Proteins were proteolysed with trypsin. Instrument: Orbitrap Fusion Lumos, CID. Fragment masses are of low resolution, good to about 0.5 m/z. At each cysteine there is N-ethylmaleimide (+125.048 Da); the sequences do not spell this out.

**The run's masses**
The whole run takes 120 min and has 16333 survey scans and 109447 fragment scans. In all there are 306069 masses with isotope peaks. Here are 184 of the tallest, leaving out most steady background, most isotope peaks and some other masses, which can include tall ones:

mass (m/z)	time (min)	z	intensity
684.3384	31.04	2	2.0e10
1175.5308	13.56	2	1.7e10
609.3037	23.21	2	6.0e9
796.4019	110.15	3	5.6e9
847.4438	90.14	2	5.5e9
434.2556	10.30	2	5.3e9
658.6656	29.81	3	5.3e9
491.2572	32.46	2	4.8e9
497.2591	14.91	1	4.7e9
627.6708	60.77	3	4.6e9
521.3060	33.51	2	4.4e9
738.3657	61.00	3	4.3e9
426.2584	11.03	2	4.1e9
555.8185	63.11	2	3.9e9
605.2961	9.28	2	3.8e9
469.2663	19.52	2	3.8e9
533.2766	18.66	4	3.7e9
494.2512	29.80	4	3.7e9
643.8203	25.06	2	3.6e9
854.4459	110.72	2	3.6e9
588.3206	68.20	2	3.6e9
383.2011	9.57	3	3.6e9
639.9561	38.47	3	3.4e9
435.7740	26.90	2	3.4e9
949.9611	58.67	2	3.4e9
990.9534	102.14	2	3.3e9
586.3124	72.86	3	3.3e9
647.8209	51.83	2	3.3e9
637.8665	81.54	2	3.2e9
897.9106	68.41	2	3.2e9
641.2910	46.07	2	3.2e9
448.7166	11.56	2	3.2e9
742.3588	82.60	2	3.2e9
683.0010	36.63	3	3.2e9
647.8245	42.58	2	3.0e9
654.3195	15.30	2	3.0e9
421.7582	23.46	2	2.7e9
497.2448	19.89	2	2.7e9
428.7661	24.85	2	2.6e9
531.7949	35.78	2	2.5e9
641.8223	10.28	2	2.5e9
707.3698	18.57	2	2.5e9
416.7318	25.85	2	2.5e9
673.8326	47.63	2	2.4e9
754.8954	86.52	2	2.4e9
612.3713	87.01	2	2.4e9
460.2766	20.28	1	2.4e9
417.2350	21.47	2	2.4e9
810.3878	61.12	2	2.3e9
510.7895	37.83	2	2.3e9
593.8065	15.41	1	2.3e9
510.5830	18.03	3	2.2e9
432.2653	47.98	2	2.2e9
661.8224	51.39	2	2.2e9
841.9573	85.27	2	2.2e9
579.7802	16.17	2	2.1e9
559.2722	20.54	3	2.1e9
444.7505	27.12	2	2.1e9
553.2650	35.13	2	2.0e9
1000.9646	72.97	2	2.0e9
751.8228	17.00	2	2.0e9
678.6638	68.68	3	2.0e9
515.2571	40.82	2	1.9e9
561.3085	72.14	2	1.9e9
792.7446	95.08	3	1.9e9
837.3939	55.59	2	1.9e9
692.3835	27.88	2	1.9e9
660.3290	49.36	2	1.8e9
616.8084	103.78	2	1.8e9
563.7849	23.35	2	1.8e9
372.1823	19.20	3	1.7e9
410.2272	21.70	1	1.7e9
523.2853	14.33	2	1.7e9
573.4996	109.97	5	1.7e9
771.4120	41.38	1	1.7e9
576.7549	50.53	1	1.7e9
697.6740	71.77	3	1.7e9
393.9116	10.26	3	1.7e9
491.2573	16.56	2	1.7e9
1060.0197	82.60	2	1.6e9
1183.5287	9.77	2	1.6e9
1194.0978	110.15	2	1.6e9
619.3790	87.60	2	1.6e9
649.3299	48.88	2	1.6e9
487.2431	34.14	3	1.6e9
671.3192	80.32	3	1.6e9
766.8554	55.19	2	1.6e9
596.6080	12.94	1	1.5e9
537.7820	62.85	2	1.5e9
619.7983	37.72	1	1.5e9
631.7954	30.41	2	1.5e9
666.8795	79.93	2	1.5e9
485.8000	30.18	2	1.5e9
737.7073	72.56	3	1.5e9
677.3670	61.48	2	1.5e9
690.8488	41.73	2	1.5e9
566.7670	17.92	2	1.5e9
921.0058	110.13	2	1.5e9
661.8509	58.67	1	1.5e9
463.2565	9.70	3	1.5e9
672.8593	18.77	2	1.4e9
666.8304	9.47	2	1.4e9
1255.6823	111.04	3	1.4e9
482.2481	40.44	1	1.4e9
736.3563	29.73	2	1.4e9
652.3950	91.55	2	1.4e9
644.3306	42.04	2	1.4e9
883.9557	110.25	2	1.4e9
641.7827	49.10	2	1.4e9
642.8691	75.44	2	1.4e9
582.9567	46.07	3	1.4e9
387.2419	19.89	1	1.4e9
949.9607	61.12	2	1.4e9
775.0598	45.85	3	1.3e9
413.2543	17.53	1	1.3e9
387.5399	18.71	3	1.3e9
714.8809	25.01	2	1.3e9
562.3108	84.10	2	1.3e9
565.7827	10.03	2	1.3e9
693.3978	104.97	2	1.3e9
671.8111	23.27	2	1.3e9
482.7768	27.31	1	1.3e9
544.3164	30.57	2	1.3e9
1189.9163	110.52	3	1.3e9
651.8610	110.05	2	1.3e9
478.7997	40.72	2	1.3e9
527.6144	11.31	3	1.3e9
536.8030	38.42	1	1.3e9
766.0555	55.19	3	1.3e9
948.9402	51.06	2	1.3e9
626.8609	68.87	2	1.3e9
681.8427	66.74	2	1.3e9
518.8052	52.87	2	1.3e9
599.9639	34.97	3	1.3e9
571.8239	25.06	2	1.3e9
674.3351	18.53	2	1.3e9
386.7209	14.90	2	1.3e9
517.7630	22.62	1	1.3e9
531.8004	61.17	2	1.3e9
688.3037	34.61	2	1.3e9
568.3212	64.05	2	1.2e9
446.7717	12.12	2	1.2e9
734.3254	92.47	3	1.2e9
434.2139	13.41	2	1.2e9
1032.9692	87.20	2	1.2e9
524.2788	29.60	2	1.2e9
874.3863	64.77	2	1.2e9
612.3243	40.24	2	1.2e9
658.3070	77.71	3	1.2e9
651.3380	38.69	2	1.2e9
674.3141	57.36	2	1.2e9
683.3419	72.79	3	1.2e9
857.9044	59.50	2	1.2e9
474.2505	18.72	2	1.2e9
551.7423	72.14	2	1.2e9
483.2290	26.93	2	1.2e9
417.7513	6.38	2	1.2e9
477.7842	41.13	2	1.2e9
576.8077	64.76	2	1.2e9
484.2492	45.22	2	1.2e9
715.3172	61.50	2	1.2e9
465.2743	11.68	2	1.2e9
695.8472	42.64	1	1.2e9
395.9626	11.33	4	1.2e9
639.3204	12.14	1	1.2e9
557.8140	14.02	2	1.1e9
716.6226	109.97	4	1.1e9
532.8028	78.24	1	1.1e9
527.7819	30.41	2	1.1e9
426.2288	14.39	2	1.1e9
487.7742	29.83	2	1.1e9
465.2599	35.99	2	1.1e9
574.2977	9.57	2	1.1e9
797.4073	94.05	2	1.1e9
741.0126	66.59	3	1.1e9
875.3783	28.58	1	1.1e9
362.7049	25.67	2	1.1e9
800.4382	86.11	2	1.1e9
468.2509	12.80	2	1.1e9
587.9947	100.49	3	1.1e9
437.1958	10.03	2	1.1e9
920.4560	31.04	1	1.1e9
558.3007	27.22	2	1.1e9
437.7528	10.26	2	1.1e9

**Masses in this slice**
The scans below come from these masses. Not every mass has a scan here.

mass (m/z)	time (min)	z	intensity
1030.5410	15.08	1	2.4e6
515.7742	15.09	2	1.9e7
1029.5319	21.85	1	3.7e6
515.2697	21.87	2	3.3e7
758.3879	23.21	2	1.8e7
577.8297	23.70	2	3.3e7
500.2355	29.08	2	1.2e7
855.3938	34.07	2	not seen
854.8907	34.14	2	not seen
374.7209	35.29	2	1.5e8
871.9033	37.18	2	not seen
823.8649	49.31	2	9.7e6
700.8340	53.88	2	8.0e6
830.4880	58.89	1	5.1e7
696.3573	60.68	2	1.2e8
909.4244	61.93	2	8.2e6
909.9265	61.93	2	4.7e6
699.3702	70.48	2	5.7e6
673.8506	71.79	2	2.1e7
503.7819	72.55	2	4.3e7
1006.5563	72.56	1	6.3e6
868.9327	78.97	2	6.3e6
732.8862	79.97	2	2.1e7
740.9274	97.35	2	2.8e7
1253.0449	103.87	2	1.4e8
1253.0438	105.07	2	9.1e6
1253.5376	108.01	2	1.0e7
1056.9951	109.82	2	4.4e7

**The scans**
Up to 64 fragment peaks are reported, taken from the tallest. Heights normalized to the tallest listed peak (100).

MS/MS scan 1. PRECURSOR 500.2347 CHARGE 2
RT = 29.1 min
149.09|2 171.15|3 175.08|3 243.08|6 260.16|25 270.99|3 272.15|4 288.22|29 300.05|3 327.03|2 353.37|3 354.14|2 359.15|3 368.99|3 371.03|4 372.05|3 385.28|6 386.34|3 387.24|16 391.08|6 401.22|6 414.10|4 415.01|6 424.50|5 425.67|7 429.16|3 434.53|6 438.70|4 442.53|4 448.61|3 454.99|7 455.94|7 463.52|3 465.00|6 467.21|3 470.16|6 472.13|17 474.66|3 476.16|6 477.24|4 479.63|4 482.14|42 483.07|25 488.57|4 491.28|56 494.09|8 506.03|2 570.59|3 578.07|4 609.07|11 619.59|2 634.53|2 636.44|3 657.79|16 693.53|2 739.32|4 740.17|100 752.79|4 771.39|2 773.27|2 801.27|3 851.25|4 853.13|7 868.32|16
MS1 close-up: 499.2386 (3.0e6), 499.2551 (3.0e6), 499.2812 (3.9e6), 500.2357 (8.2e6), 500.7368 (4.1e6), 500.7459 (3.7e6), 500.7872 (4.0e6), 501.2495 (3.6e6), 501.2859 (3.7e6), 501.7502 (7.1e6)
Fragment assignments: y4 (494.09) | y5 +D (609.07) | y7 +QM (868.32) | b3 +MQM (391.08) | b4 +D (506.03) | b7 +YAI (853.13) | y2 or b2 (260.16) | y6 or b6 (740.17) | precursor-H2O²⁺ (491.28)
First choice: MQMDYAIK
How sure: near certain, 99%

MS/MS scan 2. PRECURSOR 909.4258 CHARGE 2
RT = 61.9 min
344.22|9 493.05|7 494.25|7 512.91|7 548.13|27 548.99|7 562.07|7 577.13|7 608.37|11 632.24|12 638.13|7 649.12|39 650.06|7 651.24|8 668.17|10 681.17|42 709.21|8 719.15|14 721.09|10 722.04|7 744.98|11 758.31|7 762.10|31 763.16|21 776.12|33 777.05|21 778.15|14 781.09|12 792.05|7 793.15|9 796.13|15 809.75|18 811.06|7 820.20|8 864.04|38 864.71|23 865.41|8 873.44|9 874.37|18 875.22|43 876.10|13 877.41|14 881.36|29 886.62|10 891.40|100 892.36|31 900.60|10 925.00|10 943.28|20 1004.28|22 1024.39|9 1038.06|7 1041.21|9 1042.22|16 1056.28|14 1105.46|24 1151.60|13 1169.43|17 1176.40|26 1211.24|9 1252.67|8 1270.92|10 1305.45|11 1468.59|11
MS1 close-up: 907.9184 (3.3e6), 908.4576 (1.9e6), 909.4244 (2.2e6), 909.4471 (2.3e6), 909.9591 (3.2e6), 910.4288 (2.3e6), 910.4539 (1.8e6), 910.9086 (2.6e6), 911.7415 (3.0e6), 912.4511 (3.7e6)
Fragment assignments: y5 (548.13) | y6 +T (649.12) | y7 +L (762.10) | y8 +L (875.22) | y9 +E (1004.28) | y10 +T (1105.46) | y11 +A (1176.40) | y12 +E (1305.45) | y13 +Y (1468.59) | b4 (512.91) | b8 (943.28) | b9 +L (1056.28) | b10 +L (1169.43) | b7-H2O (796.13) | y5 iso1 (548.99) | y6 iso1 (650.06) | y8 iso1 (876.10)
First choice: YGEYEATELLTGNTEK
How sure: near certain, 99%

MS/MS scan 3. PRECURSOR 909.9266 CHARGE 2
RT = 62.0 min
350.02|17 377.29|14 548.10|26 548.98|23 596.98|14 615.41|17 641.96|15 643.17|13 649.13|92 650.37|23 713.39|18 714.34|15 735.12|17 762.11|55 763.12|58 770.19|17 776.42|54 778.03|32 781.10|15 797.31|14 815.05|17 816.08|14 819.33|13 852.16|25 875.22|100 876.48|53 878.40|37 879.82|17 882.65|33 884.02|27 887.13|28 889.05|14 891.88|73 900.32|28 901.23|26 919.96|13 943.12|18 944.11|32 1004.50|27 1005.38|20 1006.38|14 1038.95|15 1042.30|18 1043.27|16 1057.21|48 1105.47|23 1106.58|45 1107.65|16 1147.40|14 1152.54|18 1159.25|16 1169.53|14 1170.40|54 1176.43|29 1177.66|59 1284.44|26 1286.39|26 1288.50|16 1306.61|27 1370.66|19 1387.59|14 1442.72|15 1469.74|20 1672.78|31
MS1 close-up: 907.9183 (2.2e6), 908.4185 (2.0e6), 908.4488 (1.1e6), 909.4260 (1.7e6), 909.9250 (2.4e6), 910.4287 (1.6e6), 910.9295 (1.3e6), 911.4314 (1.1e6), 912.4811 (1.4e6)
Fragment assignments: y3 +TEK (377.29) | y8 (876.48) | y10 +TE (1106.58) | y11 +A (1177.66) | y12 +E (1306.61) | y13 +Y (1469.74) | b3 +YGE (350.02) | b6 +YEA (713.39) | b10 (1169.53) | b13 +TGN[Deamidated] (1442.72) | b15 +TE (1672.78) | y10 iso1 (1107.65)
First choice: YGEYEATELLTGN[Deamidated]TEK
How sure: likely, 70%
Alternatives: YGEYEATELLTGNTEK as its M+1 isotope [long shot, 20%]

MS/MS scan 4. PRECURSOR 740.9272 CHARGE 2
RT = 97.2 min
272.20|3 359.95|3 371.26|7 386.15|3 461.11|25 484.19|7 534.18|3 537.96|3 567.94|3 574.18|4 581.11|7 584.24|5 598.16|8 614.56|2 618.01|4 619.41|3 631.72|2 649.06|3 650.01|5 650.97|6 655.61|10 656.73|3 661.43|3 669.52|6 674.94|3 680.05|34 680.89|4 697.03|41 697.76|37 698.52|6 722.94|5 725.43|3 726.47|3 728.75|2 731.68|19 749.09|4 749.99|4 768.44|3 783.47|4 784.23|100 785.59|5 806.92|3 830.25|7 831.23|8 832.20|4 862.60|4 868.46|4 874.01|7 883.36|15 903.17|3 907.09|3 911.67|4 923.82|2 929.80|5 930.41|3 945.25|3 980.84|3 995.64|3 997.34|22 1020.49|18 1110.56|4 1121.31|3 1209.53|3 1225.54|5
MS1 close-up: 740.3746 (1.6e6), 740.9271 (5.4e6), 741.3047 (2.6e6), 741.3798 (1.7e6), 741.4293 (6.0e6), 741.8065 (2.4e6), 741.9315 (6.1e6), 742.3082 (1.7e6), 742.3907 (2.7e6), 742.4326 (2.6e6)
Fragment assignments: y3 +NAR (359.95) | y4 +T (461.11) | y5 +I (574.18) | y7 +PL (784.23) | y8 +V (883.36) | y9 +N (997.34) | y10 +L (1110.56) | y11 +D (1225.54) | b5 (484.19) | b6 +N (598.16) | b7 +V (697.03) | b10 +PLI (1020.49) | b6-NH3 (581.11) | precursor-H2O²⁺ (731.68)
First choice: AAIDLNVPLITNAR
How sure: near certain, 99%

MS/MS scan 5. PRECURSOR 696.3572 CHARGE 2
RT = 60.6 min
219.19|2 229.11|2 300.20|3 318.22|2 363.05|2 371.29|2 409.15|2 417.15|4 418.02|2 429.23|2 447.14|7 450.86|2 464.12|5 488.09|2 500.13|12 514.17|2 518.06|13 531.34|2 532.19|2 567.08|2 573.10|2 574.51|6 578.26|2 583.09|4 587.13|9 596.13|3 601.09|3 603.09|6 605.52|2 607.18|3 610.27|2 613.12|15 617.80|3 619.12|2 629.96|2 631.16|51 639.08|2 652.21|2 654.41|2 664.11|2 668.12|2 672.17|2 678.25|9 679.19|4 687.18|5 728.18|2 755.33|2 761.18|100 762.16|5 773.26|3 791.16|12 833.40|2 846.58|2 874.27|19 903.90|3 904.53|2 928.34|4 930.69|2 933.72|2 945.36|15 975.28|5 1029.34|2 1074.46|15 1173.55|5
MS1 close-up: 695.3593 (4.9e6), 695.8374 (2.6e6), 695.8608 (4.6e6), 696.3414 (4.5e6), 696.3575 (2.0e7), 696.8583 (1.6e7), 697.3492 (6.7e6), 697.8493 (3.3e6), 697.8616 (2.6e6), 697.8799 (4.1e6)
Fragment assignments: y3 +TDK (363.05) | y4 +T (464.12) | y7 +PSI (761.18) | y8 +I (874.27) | y9 +A (945.36) | y10 +E (1074.46) | y11 +V (1173.55) | y11²⁺ (587.13) | b5 (518.06) | b6 +I (631.16) | b7 +P (728.18) | b10 +SIT (1029.34) | b5-H2O (500.13) | b6-H2O (613.12) | precursor-H2O²⁺ (687.18) | y7 iso1 (762.16)
First choice: SMVEAIPSITTDK
How sure: near certain, 99%

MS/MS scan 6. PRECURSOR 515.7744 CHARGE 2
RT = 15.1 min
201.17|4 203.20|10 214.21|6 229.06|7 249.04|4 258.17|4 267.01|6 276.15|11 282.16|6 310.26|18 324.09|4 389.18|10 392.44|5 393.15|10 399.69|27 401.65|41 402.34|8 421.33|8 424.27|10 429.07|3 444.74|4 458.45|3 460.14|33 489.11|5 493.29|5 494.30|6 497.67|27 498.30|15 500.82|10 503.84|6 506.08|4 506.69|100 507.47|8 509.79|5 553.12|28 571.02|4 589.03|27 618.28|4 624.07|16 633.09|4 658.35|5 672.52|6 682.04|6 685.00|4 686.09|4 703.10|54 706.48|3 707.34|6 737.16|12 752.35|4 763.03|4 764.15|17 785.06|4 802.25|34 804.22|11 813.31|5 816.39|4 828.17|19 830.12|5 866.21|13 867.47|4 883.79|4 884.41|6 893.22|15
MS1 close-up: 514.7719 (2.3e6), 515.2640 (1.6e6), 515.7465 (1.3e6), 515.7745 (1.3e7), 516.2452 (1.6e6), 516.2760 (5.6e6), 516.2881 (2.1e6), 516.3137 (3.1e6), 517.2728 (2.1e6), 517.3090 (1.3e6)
Fragment assignments: y2 +EK (276.15) | y3 +L (389.18) | y4 +A (460.14) | y5 +E (589.03) | y6 +N (703.10) | y7 +V (802.25) | y7²⁺ (401.65) | b2 +EV (229.06) | b5-H2O (553.12) | b6-H2O (624.07) | b7-H2O (737.16) | b8-H2O (866.21) | precursor-H2O²⁺ (506.69)
First choice: EVVNEALEK
How sure: near certain, 99%

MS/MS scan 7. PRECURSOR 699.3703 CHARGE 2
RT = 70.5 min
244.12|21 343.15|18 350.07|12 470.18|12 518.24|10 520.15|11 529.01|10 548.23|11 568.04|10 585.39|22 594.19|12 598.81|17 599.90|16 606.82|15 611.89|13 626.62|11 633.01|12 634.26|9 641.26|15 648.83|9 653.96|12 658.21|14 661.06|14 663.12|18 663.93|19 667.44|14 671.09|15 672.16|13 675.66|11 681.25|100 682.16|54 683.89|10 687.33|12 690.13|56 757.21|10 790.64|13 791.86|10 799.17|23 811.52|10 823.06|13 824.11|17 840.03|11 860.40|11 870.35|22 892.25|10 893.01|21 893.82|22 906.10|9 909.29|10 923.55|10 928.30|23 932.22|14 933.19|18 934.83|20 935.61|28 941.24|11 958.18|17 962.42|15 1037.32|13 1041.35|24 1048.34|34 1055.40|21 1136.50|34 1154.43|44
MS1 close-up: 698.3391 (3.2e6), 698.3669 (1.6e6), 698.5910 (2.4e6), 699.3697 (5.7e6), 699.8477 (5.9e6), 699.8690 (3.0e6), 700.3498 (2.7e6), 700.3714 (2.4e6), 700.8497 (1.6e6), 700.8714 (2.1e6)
Fragment assignments: y2 +PK (244.12) | y3 +V (343.15) | y6 +CEV (799.17) | y7 +E (928.30) | y8 +L (1041.35) | b5 (470.18) | b9 (1055.40) | b10 +V (1154.43) | b9-H2O (1037.32) | b10-H2O (1136.50) | precursor-H2O²⁺ (690.13)
First choice: VGTVLECEVVPK
How sure: very likely, 90%

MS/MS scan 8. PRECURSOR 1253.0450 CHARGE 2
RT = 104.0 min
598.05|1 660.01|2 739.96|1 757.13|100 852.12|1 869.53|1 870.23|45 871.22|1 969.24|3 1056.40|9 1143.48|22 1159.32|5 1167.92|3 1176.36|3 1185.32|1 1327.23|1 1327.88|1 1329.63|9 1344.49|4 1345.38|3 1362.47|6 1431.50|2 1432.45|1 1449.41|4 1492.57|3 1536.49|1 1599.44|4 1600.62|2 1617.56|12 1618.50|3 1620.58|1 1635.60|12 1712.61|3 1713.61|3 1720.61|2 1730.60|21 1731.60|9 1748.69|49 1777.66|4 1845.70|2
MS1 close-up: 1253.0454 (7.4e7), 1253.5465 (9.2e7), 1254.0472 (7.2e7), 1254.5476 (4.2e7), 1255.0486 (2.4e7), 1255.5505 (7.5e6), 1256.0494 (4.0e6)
Fragment assignments: y6 (757.13) | y7 +L (870.23) | y8 +V (969.24) | y9 +S (1056.40) | y10 +S (1143.48) | y12 +SV (1329.63) | y13 +Y (1492.57) | y15 +GC (1777.66) | y19²⁺ (1167.92) | b9 (1176.36) | b11 +SV (1362.47) | b12 +S (1449.41) | b13 +S (1536.49) | b14 +V (1635.60) | b15 +L (1748.69) | b16 +P (1845.70) | b9-NH3 (1159.32) | b11-H2O (1344.49) | b12-H2O (1431.50) | b14-H2O (1617.56) | b15-H2O (1730.60) | y7 iso1 (871.22)
First choice: AVQNSCGCYSVSSVLPGCAER
How sure: near certain, 99%

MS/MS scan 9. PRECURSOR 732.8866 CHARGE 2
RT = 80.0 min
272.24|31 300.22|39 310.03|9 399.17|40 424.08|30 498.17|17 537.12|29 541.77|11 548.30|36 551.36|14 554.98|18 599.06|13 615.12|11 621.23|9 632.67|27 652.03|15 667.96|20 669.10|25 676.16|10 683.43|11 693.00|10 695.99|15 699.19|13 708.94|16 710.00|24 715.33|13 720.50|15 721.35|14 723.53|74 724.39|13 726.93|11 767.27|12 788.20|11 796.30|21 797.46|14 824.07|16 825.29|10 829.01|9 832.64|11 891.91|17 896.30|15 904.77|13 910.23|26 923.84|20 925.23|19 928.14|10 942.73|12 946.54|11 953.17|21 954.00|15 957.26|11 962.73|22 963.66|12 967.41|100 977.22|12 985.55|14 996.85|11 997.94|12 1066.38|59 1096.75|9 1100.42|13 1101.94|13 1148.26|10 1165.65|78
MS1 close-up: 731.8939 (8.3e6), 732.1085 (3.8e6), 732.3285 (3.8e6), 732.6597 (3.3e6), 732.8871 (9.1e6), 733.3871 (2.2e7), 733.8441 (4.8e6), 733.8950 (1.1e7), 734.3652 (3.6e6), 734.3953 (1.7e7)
Fragment assignments: y2 +YK (310.03) | y3 +N (424.08) | y7 (796.30) | y8 +N (910.23) | y9 +G (967.41) | y10 +V (1066.38) | y11 +V (1165.65) | b2 +IW (300.22) | b3 +V (399.17) | b4 +V (498.17) | b6 +GN (669.10) | b9 +GAM (928.14) | a2 (272.24) | y4 or b5-H2O (537.12) | precursor-H2O²⁺ (723.53)
First choice: IWVVGNGAMLNYK
How sure: near certain, 99%

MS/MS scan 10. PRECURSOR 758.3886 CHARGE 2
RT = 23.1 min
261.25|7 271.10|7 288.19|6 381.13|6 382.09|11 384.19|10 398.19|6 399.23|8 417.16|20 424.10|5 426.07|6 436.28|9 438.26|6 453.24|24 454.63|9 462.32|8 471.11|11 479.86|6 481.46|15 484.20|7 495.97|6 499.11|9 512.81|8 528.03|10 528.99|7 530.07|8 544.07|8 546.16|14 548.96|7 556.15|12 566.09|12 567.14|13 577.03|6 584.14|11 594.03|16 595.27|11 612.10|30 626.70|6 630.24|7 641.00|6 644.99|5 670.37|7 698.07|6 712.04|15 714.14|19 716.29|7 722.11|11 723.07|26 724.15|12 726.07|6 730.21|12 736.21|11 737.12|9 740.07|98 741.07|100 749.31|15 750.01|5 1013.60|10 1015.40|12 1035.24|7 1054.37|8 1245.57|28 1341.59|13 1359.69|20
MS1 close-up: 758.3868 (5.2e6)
Fragment assignments: y12 (1245.57) | y13 +N (1359.69) | b2 +RN (271.10) | b4 +PI (481.46) | b13 (1341.59) | y4-H2O (398.19) | y4-NH3 (399.23) | y6-H2O (630.24) | b7-H2O (736.21) | a4 (453.24) | precursor-H2O²⁺ (749.31)
First choice: RNPIGSENMTGLAR
How sure: very likely, 90%

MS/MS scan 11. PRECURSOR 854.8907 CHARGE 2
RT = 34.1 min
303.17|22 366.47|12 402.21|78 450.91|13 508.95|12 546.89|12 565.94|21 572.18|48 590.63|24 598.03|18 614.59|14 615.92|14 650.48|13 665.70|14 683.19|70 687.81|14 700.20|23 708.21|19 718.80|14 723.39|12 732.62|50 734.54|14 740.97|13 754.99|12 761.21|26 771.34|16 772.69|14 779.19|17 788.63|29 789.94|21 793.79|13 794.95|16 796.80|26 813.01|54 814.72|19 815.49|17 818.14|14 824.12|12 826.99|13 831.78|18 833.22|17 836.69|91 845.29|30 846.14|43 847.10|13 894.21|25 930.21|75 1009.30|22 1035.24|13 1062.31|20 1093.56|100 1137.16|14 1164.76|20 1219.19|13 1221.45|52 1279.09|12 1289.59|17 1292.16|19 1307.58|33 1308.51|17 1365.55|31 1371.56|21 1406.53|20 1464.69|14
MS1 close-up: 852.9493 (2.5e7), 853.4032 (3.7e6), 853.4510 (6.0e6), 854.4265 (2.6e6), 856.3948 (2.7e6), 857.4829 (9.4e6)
Fragment assignments: y2 +QR (303.17) | y3 +V (402.21) | y5 +GI (572.18) | y6 +Q (700.20) | y8 +DD (930.21) | y9 +Y (1093.56) | y11 +GA (1221.45) | y13 +GS (1365.55) | y13²⁺ (683.19) | y14 +V (1464.69) | y14²⁺ (732.62) | b8 (779.19) | b9 +D (894.21) | b10 +D (1009.30) | b11 +Q (1137.16) | b13 +GI (1307.58) | b14 +V (1406.53) | b7-H2O (598.03) | b8-H2O (761.21) | b13-H2O (1289.59) | precursor-H2O²⁺ (846.14)
First choice: DEVGSGAYDDQGIVQR
How sure: near certain, 99%

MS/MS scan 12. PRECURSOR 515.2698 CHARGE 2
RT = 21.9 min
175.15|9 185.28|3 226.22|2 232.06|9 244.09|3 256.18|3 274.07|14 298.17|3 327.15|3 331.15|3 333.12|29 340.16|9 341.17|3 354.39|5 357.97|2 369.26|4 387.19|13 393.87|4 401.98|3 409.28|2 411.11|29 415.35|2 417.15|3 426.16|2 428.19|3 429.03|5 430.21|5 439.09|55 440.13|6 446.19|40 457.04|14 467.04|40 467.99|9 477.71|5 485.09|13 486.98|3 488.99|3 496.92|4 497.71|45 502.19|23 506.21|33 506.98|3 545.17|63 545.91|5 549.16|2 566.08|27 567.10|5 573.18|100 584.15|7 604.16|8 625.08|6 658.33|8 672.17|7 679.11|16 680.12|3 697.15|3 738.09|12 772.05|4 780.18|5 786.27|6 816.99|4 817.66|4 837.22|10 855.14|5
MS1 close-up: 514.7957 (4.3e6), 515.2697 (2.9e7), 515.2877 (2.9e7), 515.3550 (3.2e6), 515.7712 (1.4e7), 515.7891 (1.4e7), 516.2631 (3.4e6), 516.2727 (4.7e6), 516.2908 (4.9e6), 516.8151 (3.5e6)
Fragment assignments: y1 +R (175.15) | y2 +V (274.07) | y3 +I (387.19) | y4 +D (502.19) | y5 +A (573.18) | y6 +V (672.17) | y7 +N (786.27) | b2 +EN (244.09) | b3 +N (357.97) | b4 +V (457.04) | y4-NH3 (485.09) | b3-H2O (340.16) | b4-H2O (439.09) | b6-H2O (625.08) | b7-H2O (738.09) | b8-H2O (837.22) | precursor-H2O²⁺ (506.21)
First choice: ENNVADIVR
How sure: near certain, 99%

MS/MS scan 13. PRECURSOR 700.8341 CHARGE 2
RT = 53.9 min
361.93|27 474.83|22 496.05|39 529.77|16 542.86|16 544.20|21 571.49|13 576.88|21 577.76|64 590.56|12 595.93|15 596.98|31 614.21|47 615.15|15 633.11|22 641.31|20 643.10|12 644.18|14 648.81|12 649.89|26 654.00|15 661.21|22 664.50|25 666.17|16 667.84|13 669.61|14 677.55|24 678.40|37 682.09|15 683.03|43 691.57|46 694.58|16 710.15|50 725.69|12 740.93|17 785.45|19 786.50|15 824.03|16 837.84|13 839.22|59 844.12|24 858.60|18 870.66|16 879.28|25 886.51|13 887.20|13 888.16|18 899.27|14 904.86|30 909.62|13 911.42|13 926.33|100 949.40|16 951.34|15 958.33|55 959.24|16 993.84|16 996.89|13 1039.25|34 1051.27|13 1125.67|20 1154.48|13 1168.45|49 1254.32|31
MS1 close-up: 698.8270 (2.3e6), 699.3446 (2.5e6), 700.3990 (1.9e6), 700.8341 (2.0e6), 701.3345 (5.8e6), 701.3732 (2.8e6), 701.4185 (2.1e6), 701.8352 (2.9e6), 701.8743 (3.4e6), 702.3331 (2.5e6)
Fragment assignments: y4 (496.05) | y5 +T (596.98) | y6 +I (710.15) | y7 +E (839.22) | y8 +S (926.33) | y9 +I (1039.25) | y10 +E (1168.45) | b3 +TME (361.93) | b11 (1254.32) | b5-H2O (544.20) | b8-H2O (887.20) | precursor-H2O²⁺ (691.57)
First choice: TMEISEITGYEK
How sure: near certain, 99%

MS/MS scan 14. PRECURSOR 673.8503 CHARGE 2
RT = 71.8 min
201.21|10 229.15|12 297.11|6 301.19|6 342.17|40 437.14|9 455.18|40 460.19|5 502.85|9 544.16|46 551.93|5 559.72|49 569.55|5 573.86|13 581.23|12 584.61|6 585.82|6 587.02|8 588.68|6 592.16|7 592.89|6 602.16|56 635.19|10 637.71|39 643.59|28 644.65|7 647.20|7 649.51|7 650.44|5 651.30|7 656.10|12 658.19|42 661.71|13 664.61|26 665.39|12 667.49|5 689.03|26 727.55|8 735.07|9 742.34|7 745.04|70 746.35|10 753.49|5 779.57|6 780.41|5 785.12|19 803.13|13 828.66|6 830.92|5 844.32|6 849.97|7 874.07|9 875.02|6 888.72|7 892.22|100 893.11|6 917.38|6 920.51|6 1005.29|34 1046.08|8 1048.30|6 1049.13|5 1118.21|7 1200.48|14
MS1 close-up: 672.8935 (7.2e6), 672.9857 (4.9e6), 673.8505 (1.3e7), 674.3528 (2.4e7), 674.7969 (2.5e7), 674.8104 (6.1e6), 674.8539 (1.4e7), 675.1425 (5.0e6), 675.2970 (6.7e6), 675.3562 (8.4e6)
Fragment assignments: y5 (544.16) | y6 +N (658.19) | y7 +S (745.04) | y8 +F (892.22) | y9 +L (1005.29) | y10²⁺ +L (559.72) | b2 +DI (229.15) | b3 +L (342.17) | b4 +L (455.18) | b5 +F (602.16) | b6 +S (689.03) | b7 +N (803.13) | b11 (1200.48) | b4-H2O (437.14) | b7-H2O (785.12) | a2 or y2-NH3 (201.21) | precursor-H2O²⁺ (664.61) | y8 iso1 (893.11)
First choice: DILLFSNPNDAK
How sure: near certain, 99%

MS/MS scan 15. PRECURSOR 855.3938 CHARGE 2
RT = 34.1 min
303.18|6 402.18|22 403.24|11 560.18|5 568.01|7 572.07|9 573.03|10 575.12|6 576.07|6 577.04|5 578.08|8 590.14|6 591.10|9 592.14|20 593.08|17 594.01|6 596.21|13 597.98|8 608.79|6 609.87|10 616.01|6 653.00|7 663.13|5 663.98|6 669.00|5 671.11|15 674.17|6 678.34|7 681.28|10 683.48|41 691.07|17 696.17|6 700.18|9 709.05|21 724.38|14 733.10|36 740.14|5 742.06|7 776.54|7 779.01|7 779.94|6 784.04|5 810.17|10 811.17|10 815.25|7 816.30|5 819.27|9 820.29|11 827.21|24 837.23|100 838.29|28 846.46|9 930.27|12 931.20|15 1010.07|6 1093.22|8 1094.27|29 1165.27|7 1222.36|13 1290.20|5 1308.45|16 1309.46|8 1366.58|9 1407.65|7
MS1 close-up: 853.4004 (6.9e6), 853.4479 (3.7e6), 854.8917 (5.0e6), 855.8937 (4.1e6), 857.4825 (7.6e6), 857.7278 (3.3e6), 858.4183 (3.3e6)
Fragment assignments: y2 +QR (303.18) | y3 +V (402.18) | y5 +GI (572.07) | y6 +Q (700.18) | y7 +D (815.25) | y8 +D (930.27) | y9 +Y (1093.22) | y12 +SGA (1308.45) | y13²⁺ +G (683.48) | y14²⁺ +V (733.10) | b7 (616.01) | b8 +Y (779.01) | b7-H2O (597.98) | y12 iso1 (1309.46)
First choice: DEVGSGAYDDQGIVQR as its M+1 isotope
How sure: likely, 75%
Alternatives: DEVGSGAYDDQ[Deamidated]GIVQR [long shot, 20%]

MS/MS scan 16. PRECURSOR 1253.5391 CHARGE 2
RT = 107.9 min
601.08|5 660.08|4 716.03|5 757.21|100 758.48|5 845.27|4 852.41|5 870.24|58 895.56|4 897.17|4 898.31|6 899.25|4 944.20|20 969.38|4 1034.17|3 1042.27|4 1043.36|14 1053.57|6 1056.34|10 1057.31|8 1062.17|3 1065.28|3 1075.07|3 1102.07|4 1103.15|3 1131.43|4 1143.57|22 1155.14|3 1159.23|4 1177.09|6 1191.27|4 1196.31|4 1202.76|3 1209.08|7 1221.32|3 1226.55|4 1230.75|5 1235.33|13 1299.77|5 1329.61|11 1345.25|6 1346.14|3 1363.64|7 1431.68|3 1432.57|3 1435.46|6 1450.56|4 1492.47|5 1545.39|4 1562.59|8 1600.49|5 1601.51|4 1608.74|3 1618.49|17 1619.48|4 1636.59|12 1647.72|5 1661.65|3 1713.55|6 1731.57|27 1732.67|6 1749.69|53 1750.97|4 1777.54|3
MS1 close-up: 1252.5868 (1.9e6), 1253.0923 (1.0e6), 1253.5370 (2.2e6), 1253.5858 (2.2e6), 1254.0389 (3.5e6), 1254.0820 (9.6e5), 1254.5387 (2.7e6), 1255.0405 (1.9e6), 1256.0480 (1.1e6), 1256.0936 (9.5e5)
Compared with scan 8, the neutral mass is about 0.99 Da heavier. The peaks in common include scan 8's y6, y7, y8, y9, y10 and y12.
Fragment assignments: y5 (660.08) | y6 +P (757.21) | y7 +L (870.24) | y8 +V (969.38) | y9 +S (1056.34) | y10 +S (1143.57) | y12 +SV (1329.61) | b11 (1363.64) | b12 +S (1450.56) | b14 +SV (1636.59) | b15 +L (1749.69) | b12-H2O (1432.57) | b14-H2O (1618.49) | b15-H2O (1731.57) | y9 iso1 (1057.31)
First choice: AVQN[Deamidated]SCGCYSVSSVLPGCAER
How sure: toss-up, 60%
Alternatives: AVQ[Deamidated]NSCGCYSVSSVLPGCAER [long shot, 25%]

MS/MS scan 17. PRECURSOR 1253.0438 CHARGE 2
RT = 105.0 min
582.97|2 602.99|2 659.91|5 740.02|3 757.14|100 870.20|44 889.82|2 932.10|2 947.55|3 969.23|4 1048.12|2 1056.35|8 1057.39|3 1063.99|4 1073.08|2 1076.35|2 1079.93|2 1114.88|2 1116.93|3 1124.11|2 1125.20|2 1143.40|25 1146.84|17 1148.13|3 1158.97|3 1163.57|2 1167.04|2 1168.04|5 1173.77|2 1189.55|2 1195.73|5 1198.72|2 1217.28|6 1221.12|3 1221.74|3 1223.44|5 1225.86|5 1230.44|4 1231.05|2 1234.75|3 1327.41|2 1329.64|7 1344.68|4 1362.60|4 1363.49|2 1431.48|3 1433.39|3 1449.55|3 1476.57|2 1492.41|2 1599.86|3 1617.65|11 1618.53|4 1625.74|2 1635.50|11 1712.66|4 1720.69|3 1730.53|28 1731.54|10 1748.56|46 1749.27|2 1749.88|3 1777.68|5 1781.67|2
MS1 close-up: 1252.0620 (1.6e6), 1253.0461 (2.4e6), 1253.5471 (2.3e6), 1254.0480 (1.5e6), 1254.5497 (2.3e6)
The same precursor as scan 8. Shared peaks include that scan's b15, y6, y7, y8, y9, y10, y13 and y15.
Fragment assignments: y4 (602.99) | y6 +PG (757.14) | y7 +L (870.20) | y8 +V (969.23) | y9 +S (1056.35) | y10 +S (1143.40) | y13 +YSV (1492.41) | y15 +GC (1777.68) | b12 (1449.55) | b14 +SV (1635.50) | b15 +L (1748.56) | b12-H2O (1431.48) | b14-H2O (1617.65) | b15-H2O (1730.53) | y9 iso1 (1057.39)
First choice: AVQNSCGCYSVSSVLPGCAER
How sure: near certain, 99%

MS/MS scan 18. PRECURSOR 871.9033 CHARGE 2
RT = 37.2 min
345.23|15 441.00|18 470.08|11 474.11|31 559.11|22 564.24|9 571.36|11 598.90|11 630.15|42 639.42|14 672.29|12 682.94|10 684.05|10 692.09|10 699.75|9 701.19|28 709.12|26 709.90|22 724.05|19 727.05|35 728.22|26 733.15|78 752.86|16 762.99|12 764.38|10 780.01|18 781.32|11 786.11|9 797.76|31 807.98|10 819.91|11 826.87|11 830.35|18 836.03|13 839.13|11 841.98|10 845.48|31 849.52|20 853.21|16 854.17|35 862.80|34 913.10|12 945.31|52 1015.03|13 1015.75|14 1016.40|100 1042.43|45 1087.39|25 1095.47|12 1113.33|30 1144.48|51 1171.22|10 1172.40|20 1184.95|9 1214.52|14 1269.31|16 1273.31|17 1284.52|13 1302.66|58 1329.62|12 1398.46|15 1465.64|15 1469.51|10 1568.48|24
Fragment assignments: y6 (630.15) | y10 (1016.40) | y11 +Q (1144.48) | y12 +E (1273.31) | b5 (470.08) | b6 +E (598.90) | b7 +Q (727.05) | b11 (1113.33) | b15 (1469.51) | b16 +V (1568.48) | b7-H2O (709.12) | precursor-H2O²⁺ (862.80)
First choice: AEDPGEQGMTPLDAGVR
How sure: very likely, 90%

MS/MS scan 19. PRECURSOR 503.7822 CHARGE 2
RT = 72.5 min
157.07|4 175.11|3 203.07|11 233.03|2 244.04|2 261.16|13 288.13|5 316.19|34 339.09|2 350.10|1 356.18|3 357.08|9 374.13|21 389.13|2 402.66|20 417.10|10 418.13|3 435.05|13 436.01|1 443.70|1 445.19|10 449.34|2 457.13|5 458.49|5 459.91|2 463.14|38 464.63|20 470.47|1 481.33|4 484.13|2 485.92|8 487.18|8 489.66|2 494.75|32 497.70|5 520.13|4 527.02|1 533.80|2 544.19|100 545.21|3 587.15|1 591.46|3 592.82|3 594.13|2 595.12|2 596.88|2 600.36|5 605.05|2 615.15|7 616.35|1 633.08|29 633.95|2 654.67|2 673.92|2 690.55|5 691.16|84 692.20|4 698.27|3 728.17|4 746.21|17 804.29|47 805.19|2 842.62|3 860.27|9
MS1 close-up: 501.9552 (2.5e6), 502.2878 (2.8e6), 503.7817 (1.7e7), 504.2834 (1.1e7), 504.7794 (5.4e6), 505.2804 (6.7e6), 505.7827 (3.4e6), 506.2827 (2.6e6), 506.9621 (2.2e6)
Fragment assignments: y2 +NK (261.16) | y3 +I (374.13) | y4 +L (487.18) | y5 +G (544.19) | y6 +F (691.16) | y7 +L (804.29) | y7²⁺ (402.66) | b2 +SD (203.07) | b3 +L (316.19) | b4 +F (463.14) | b5 +G (520.13) | b6 +L (633.08) | b7 +I (746.21) | b8 +N (860.27) | y3-H2O (356.18) | y3-NH3 (357.08) | b4-H2O (445.19) | b6-H2O (615.15) | b7-H2O (728.17) | a3 (288.13) | a4 (435.05) | precursor-H2O²⁺ (494.75) | y5 iso1 (545.21) | b6-H2O iso1 (616.35) | b6 iso1 (633.95) | y6 iso1 (692.20) | y7 iso1 (805.19)
First choice: SDLFGLINK
How sure: near certain, 99%

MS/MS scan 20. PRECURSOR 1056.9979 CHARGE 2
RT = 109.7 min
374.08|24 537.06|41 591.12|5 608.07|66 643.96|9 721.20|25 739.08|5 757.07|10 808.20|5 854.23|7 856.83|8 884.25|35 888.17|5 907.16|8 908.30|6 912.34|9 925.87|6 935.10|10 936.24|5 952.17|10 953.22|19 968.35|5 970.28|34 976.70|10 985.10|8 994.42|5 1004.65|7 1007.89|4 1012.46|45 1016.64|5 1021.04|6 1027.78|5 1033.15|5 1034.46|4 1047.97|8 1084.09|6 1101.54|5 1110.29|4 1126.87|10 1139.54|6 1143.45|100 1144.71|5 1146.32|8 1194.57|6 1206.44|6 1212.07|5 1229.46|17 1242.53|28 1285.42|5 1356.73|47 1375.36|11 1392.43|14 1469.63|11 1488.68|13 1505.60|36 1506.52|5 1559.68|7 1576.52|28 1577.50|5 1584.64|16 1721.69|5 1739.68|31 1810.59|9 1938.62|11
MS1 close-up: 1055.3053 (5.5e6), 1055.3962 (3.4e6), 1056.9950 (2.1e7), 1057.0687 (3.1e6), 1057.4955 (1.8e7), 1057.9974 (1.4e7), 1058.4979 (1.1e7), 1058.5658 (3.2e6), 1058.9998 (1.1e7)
Fragment assignments: y3 +AQR (374.08) | y4 +Y (537.06) | y5 +A (608.07) | y6 +I (721.20) | y7 +Y (884.25) | y8 +Q (1012.46) | y9 +M (1143.45) | y10 +V (1242.53) | y11 +N (1356.73) | y12 +L (1469.63) | y13 +D (1584.64) | y14²⁺ +Q (856.83) | y15²⁺ +T (907.16) | b5 (643.96) | b6 +L (757.07) | b8 +NV (970.28) | b9 +M (1101.54) | b10 +Q (1229.46) | b11 +Y (1392.43) | b12 +I (1505.60) | b13 +A (1576.52) | b14 +Y (1739.68) | b15 +A (1810.59) | b16 +Q (1938.62) | y5-NH3 (591.12) | y8-H2O (994.42) | b6-H2O (739.08) | b7-NH3 (854.23) | b8-H2O (952.17) | b8-NH3 (953.22) | b11-NH3 (1375.36) | b12-NH3 (1488.68) | b13-NH3 (1559.68) | b14-H2O (1721.69) | precursor-H2O²⁺ (1047.97) | b12 iso1 (1506.52) | b13 iso1 (1577.50)
First choice: ACTQDLNVMQYIAYAQR
How sure: near certain, 99%

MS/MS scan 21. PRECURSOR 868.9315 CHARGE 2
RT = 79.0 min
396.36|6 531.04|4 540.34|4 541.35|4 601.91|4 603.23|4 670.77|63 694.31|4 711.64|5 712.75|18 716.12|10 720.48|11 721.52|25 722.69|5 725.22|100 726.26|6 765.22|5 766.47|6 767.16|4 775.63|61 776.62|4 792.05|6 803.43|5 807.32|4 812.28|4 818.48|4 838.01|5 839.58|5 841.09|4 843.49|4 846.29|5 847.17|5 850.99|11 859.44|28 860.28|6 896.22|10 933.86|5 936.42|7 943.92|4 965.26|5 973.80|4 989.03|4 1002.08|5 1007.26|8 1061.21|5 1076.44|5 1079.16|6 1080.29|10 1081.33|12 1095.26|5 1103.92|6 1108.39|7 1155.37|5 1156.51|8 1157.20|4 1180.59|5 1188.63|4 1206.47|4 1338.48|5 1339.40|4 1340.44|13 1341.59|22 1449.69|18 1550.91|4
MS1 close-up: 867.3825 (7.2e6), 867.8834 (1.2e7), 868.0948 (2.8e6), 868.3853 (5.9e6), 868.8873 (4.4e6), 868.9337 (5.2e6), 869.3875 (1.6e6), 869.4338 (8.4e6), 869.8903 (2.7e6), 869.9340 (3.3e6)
Fragment assignments: no ion series assigned
First choice: unknown

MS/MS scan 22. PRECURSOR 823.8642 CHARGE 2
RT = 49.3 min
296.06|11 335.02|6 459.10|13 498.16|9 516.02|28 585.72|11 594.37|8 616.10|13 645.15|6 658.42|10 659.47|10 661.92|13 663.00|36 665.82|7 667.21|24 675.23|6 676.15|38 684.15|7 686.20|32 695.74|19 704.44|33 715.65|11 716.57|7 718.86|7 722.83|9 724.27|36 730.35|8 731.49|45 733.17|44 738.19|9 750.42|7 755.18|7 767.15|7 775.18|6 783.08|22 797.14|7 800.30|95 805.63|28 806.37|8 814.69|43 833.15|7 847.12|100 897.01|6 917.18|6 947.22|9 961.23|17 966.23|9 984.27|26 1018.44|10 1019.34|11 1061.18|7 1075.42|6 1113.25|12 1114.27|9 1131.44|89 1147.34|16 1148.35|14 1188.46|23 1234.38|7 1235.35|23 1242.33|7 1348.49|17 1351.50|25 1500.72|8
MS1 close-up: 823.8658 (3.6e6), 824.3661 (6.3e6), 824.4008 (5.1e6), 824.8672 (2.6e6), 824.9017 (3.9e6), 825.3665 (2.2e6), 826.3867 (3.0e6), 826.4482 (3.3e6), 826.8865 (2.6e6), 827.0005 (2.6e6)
Fragment assignments: y3 +GGY (296.06) | y4 +Y (459.10) | y5 +G (516.02) | y6 +F (663.00) | y8 +PS (847.12) | y9 +N (961.23) | y10 +N (1075.42) | y14²⁺ (767.15) | b6 (686.20) | b7 +N (800.30) | b9 +PS (984.27) | b10 +F (1131.44) | b11 +G (1188.46) | b12 +Y (1351.50) | b12²⁺ (676.15) | b14²⁺ +GG (733.17) | y5-H2O (498.16) | y6-H2O (645.15) | b7-NH3 (783.08) | b9-H2O (966.23) | b10-H2O (1113.25) | precursor-H2O²⁺ (814.69) | b10-H2O iso1 (1114.27)
First choice: IGTHYNNPSFGYGGY
How sure: near certain, 99%

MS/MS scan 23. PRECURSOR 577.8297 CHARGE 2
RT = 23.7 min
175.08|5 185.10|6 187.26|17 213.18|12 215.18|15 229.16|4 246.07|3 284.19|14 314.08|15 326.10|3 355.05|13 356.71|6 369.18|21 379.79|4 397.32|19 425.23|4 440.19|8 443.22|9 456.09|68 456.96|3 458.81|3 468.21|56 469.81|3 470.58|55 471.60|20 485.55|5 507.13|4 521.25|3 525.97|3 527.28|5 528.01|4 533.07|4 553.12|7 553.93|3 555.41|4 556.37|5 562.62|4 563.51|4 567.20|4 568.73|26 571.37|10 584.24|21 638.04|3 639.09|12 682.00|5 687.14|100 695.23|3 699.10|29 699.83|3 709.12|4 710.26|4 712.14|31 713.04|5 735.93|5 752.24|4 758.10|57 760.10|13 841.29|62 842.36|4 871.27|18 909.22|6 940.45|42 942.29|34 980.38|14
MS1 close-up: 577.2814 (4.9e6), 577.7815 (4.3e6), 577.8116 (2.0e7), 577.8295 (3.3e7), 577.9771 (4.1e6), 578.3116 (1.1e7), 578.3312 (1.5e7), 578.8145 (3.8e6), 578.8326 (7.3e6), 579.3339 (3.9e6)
Fragment assignments: y1 +R (175.08) | y2 +A (246.07) | y4 +PL (456.09) | y5 +Q (584.24) | y6 +Q (712.14) | y6²⁺ (356.71) | y7 +E (841.29) | y8 +V (940.45) | y8²⁺ (470.58) | y9²⁺ +L (527.28) | b2 +TL (215.18) | b3 +V (314.08) | b4 +E (443.22) | b5 +Q (571.37) | b6 +Q (699.10) | b8 +PL (909.22) | b9 +A (980.38) | y5-NH3 (567.20) | y6-NH3 (695.23) | b4-H2O (425.23) | b5-H2O (553.12) | precursor-H2O²⁺ (568.73) | y4 iso1 (456.96) | b5-H2O iso1 (553.93) | y6 iso1 (713.04) | y7 iso1 (842.36)
First choice: TLVEQQPLAR
How sure: near certain, 99%

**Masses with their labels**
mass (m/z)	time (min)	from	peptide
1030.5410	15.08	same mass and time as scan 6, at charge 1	EVVNEALEK
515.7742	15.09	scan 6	EVVNEALEK
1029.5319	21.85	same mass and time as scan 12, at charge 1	ENNVADIVR
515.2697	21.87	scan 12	ENNVADIVR
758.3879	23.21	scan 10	RNPIGSENMTGLAR
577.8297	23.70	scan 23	TLVEQQPLAR
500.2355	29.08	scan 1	MQMDYAIK
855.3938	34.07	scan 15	DEVGSGAYDDQGIVQR as its M+1 isotope (uncertain)
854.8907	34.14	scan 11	DEVGSGAYDDQGIVQR
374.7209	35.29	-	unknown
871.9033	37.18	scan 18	AEDPGEQGMTPLDAGVR
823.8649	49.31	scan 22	IGTHYNNPSFGYGGY
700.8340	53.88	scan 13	TMEISEITGYEK
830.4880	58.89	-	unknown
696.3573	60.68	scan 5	SMVEAIPSITTDK
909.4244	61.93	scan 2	YGEYEATELLTGNTEK
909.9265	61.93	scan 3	YGEYEATELLTGN[Deamidated]TEK (uncertain)
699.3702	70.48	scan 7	VGTVLECEVVPK
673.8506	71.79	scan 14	DILLFSNPNDAK
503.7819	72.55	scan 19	SDLFGLINK
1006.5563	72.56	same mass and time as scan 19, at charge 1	SDLFGLINK
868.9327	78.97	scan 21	unknown
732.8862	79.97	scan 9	IWVVGNGAMLNYK
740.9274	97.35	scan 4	AAIDLNVPLITNAR
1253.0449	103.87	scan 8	AVQNSCGCYSVSSVLPGCAER
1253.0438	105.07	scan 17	AVQNSCGCYSVSSVLPGCAER
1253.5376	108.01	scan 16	AVQN[Deamidated]SCGCYSVSSVLPGCAER (site uncertain)
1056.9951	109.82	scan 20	ACTQDLNVMQYIAYAQR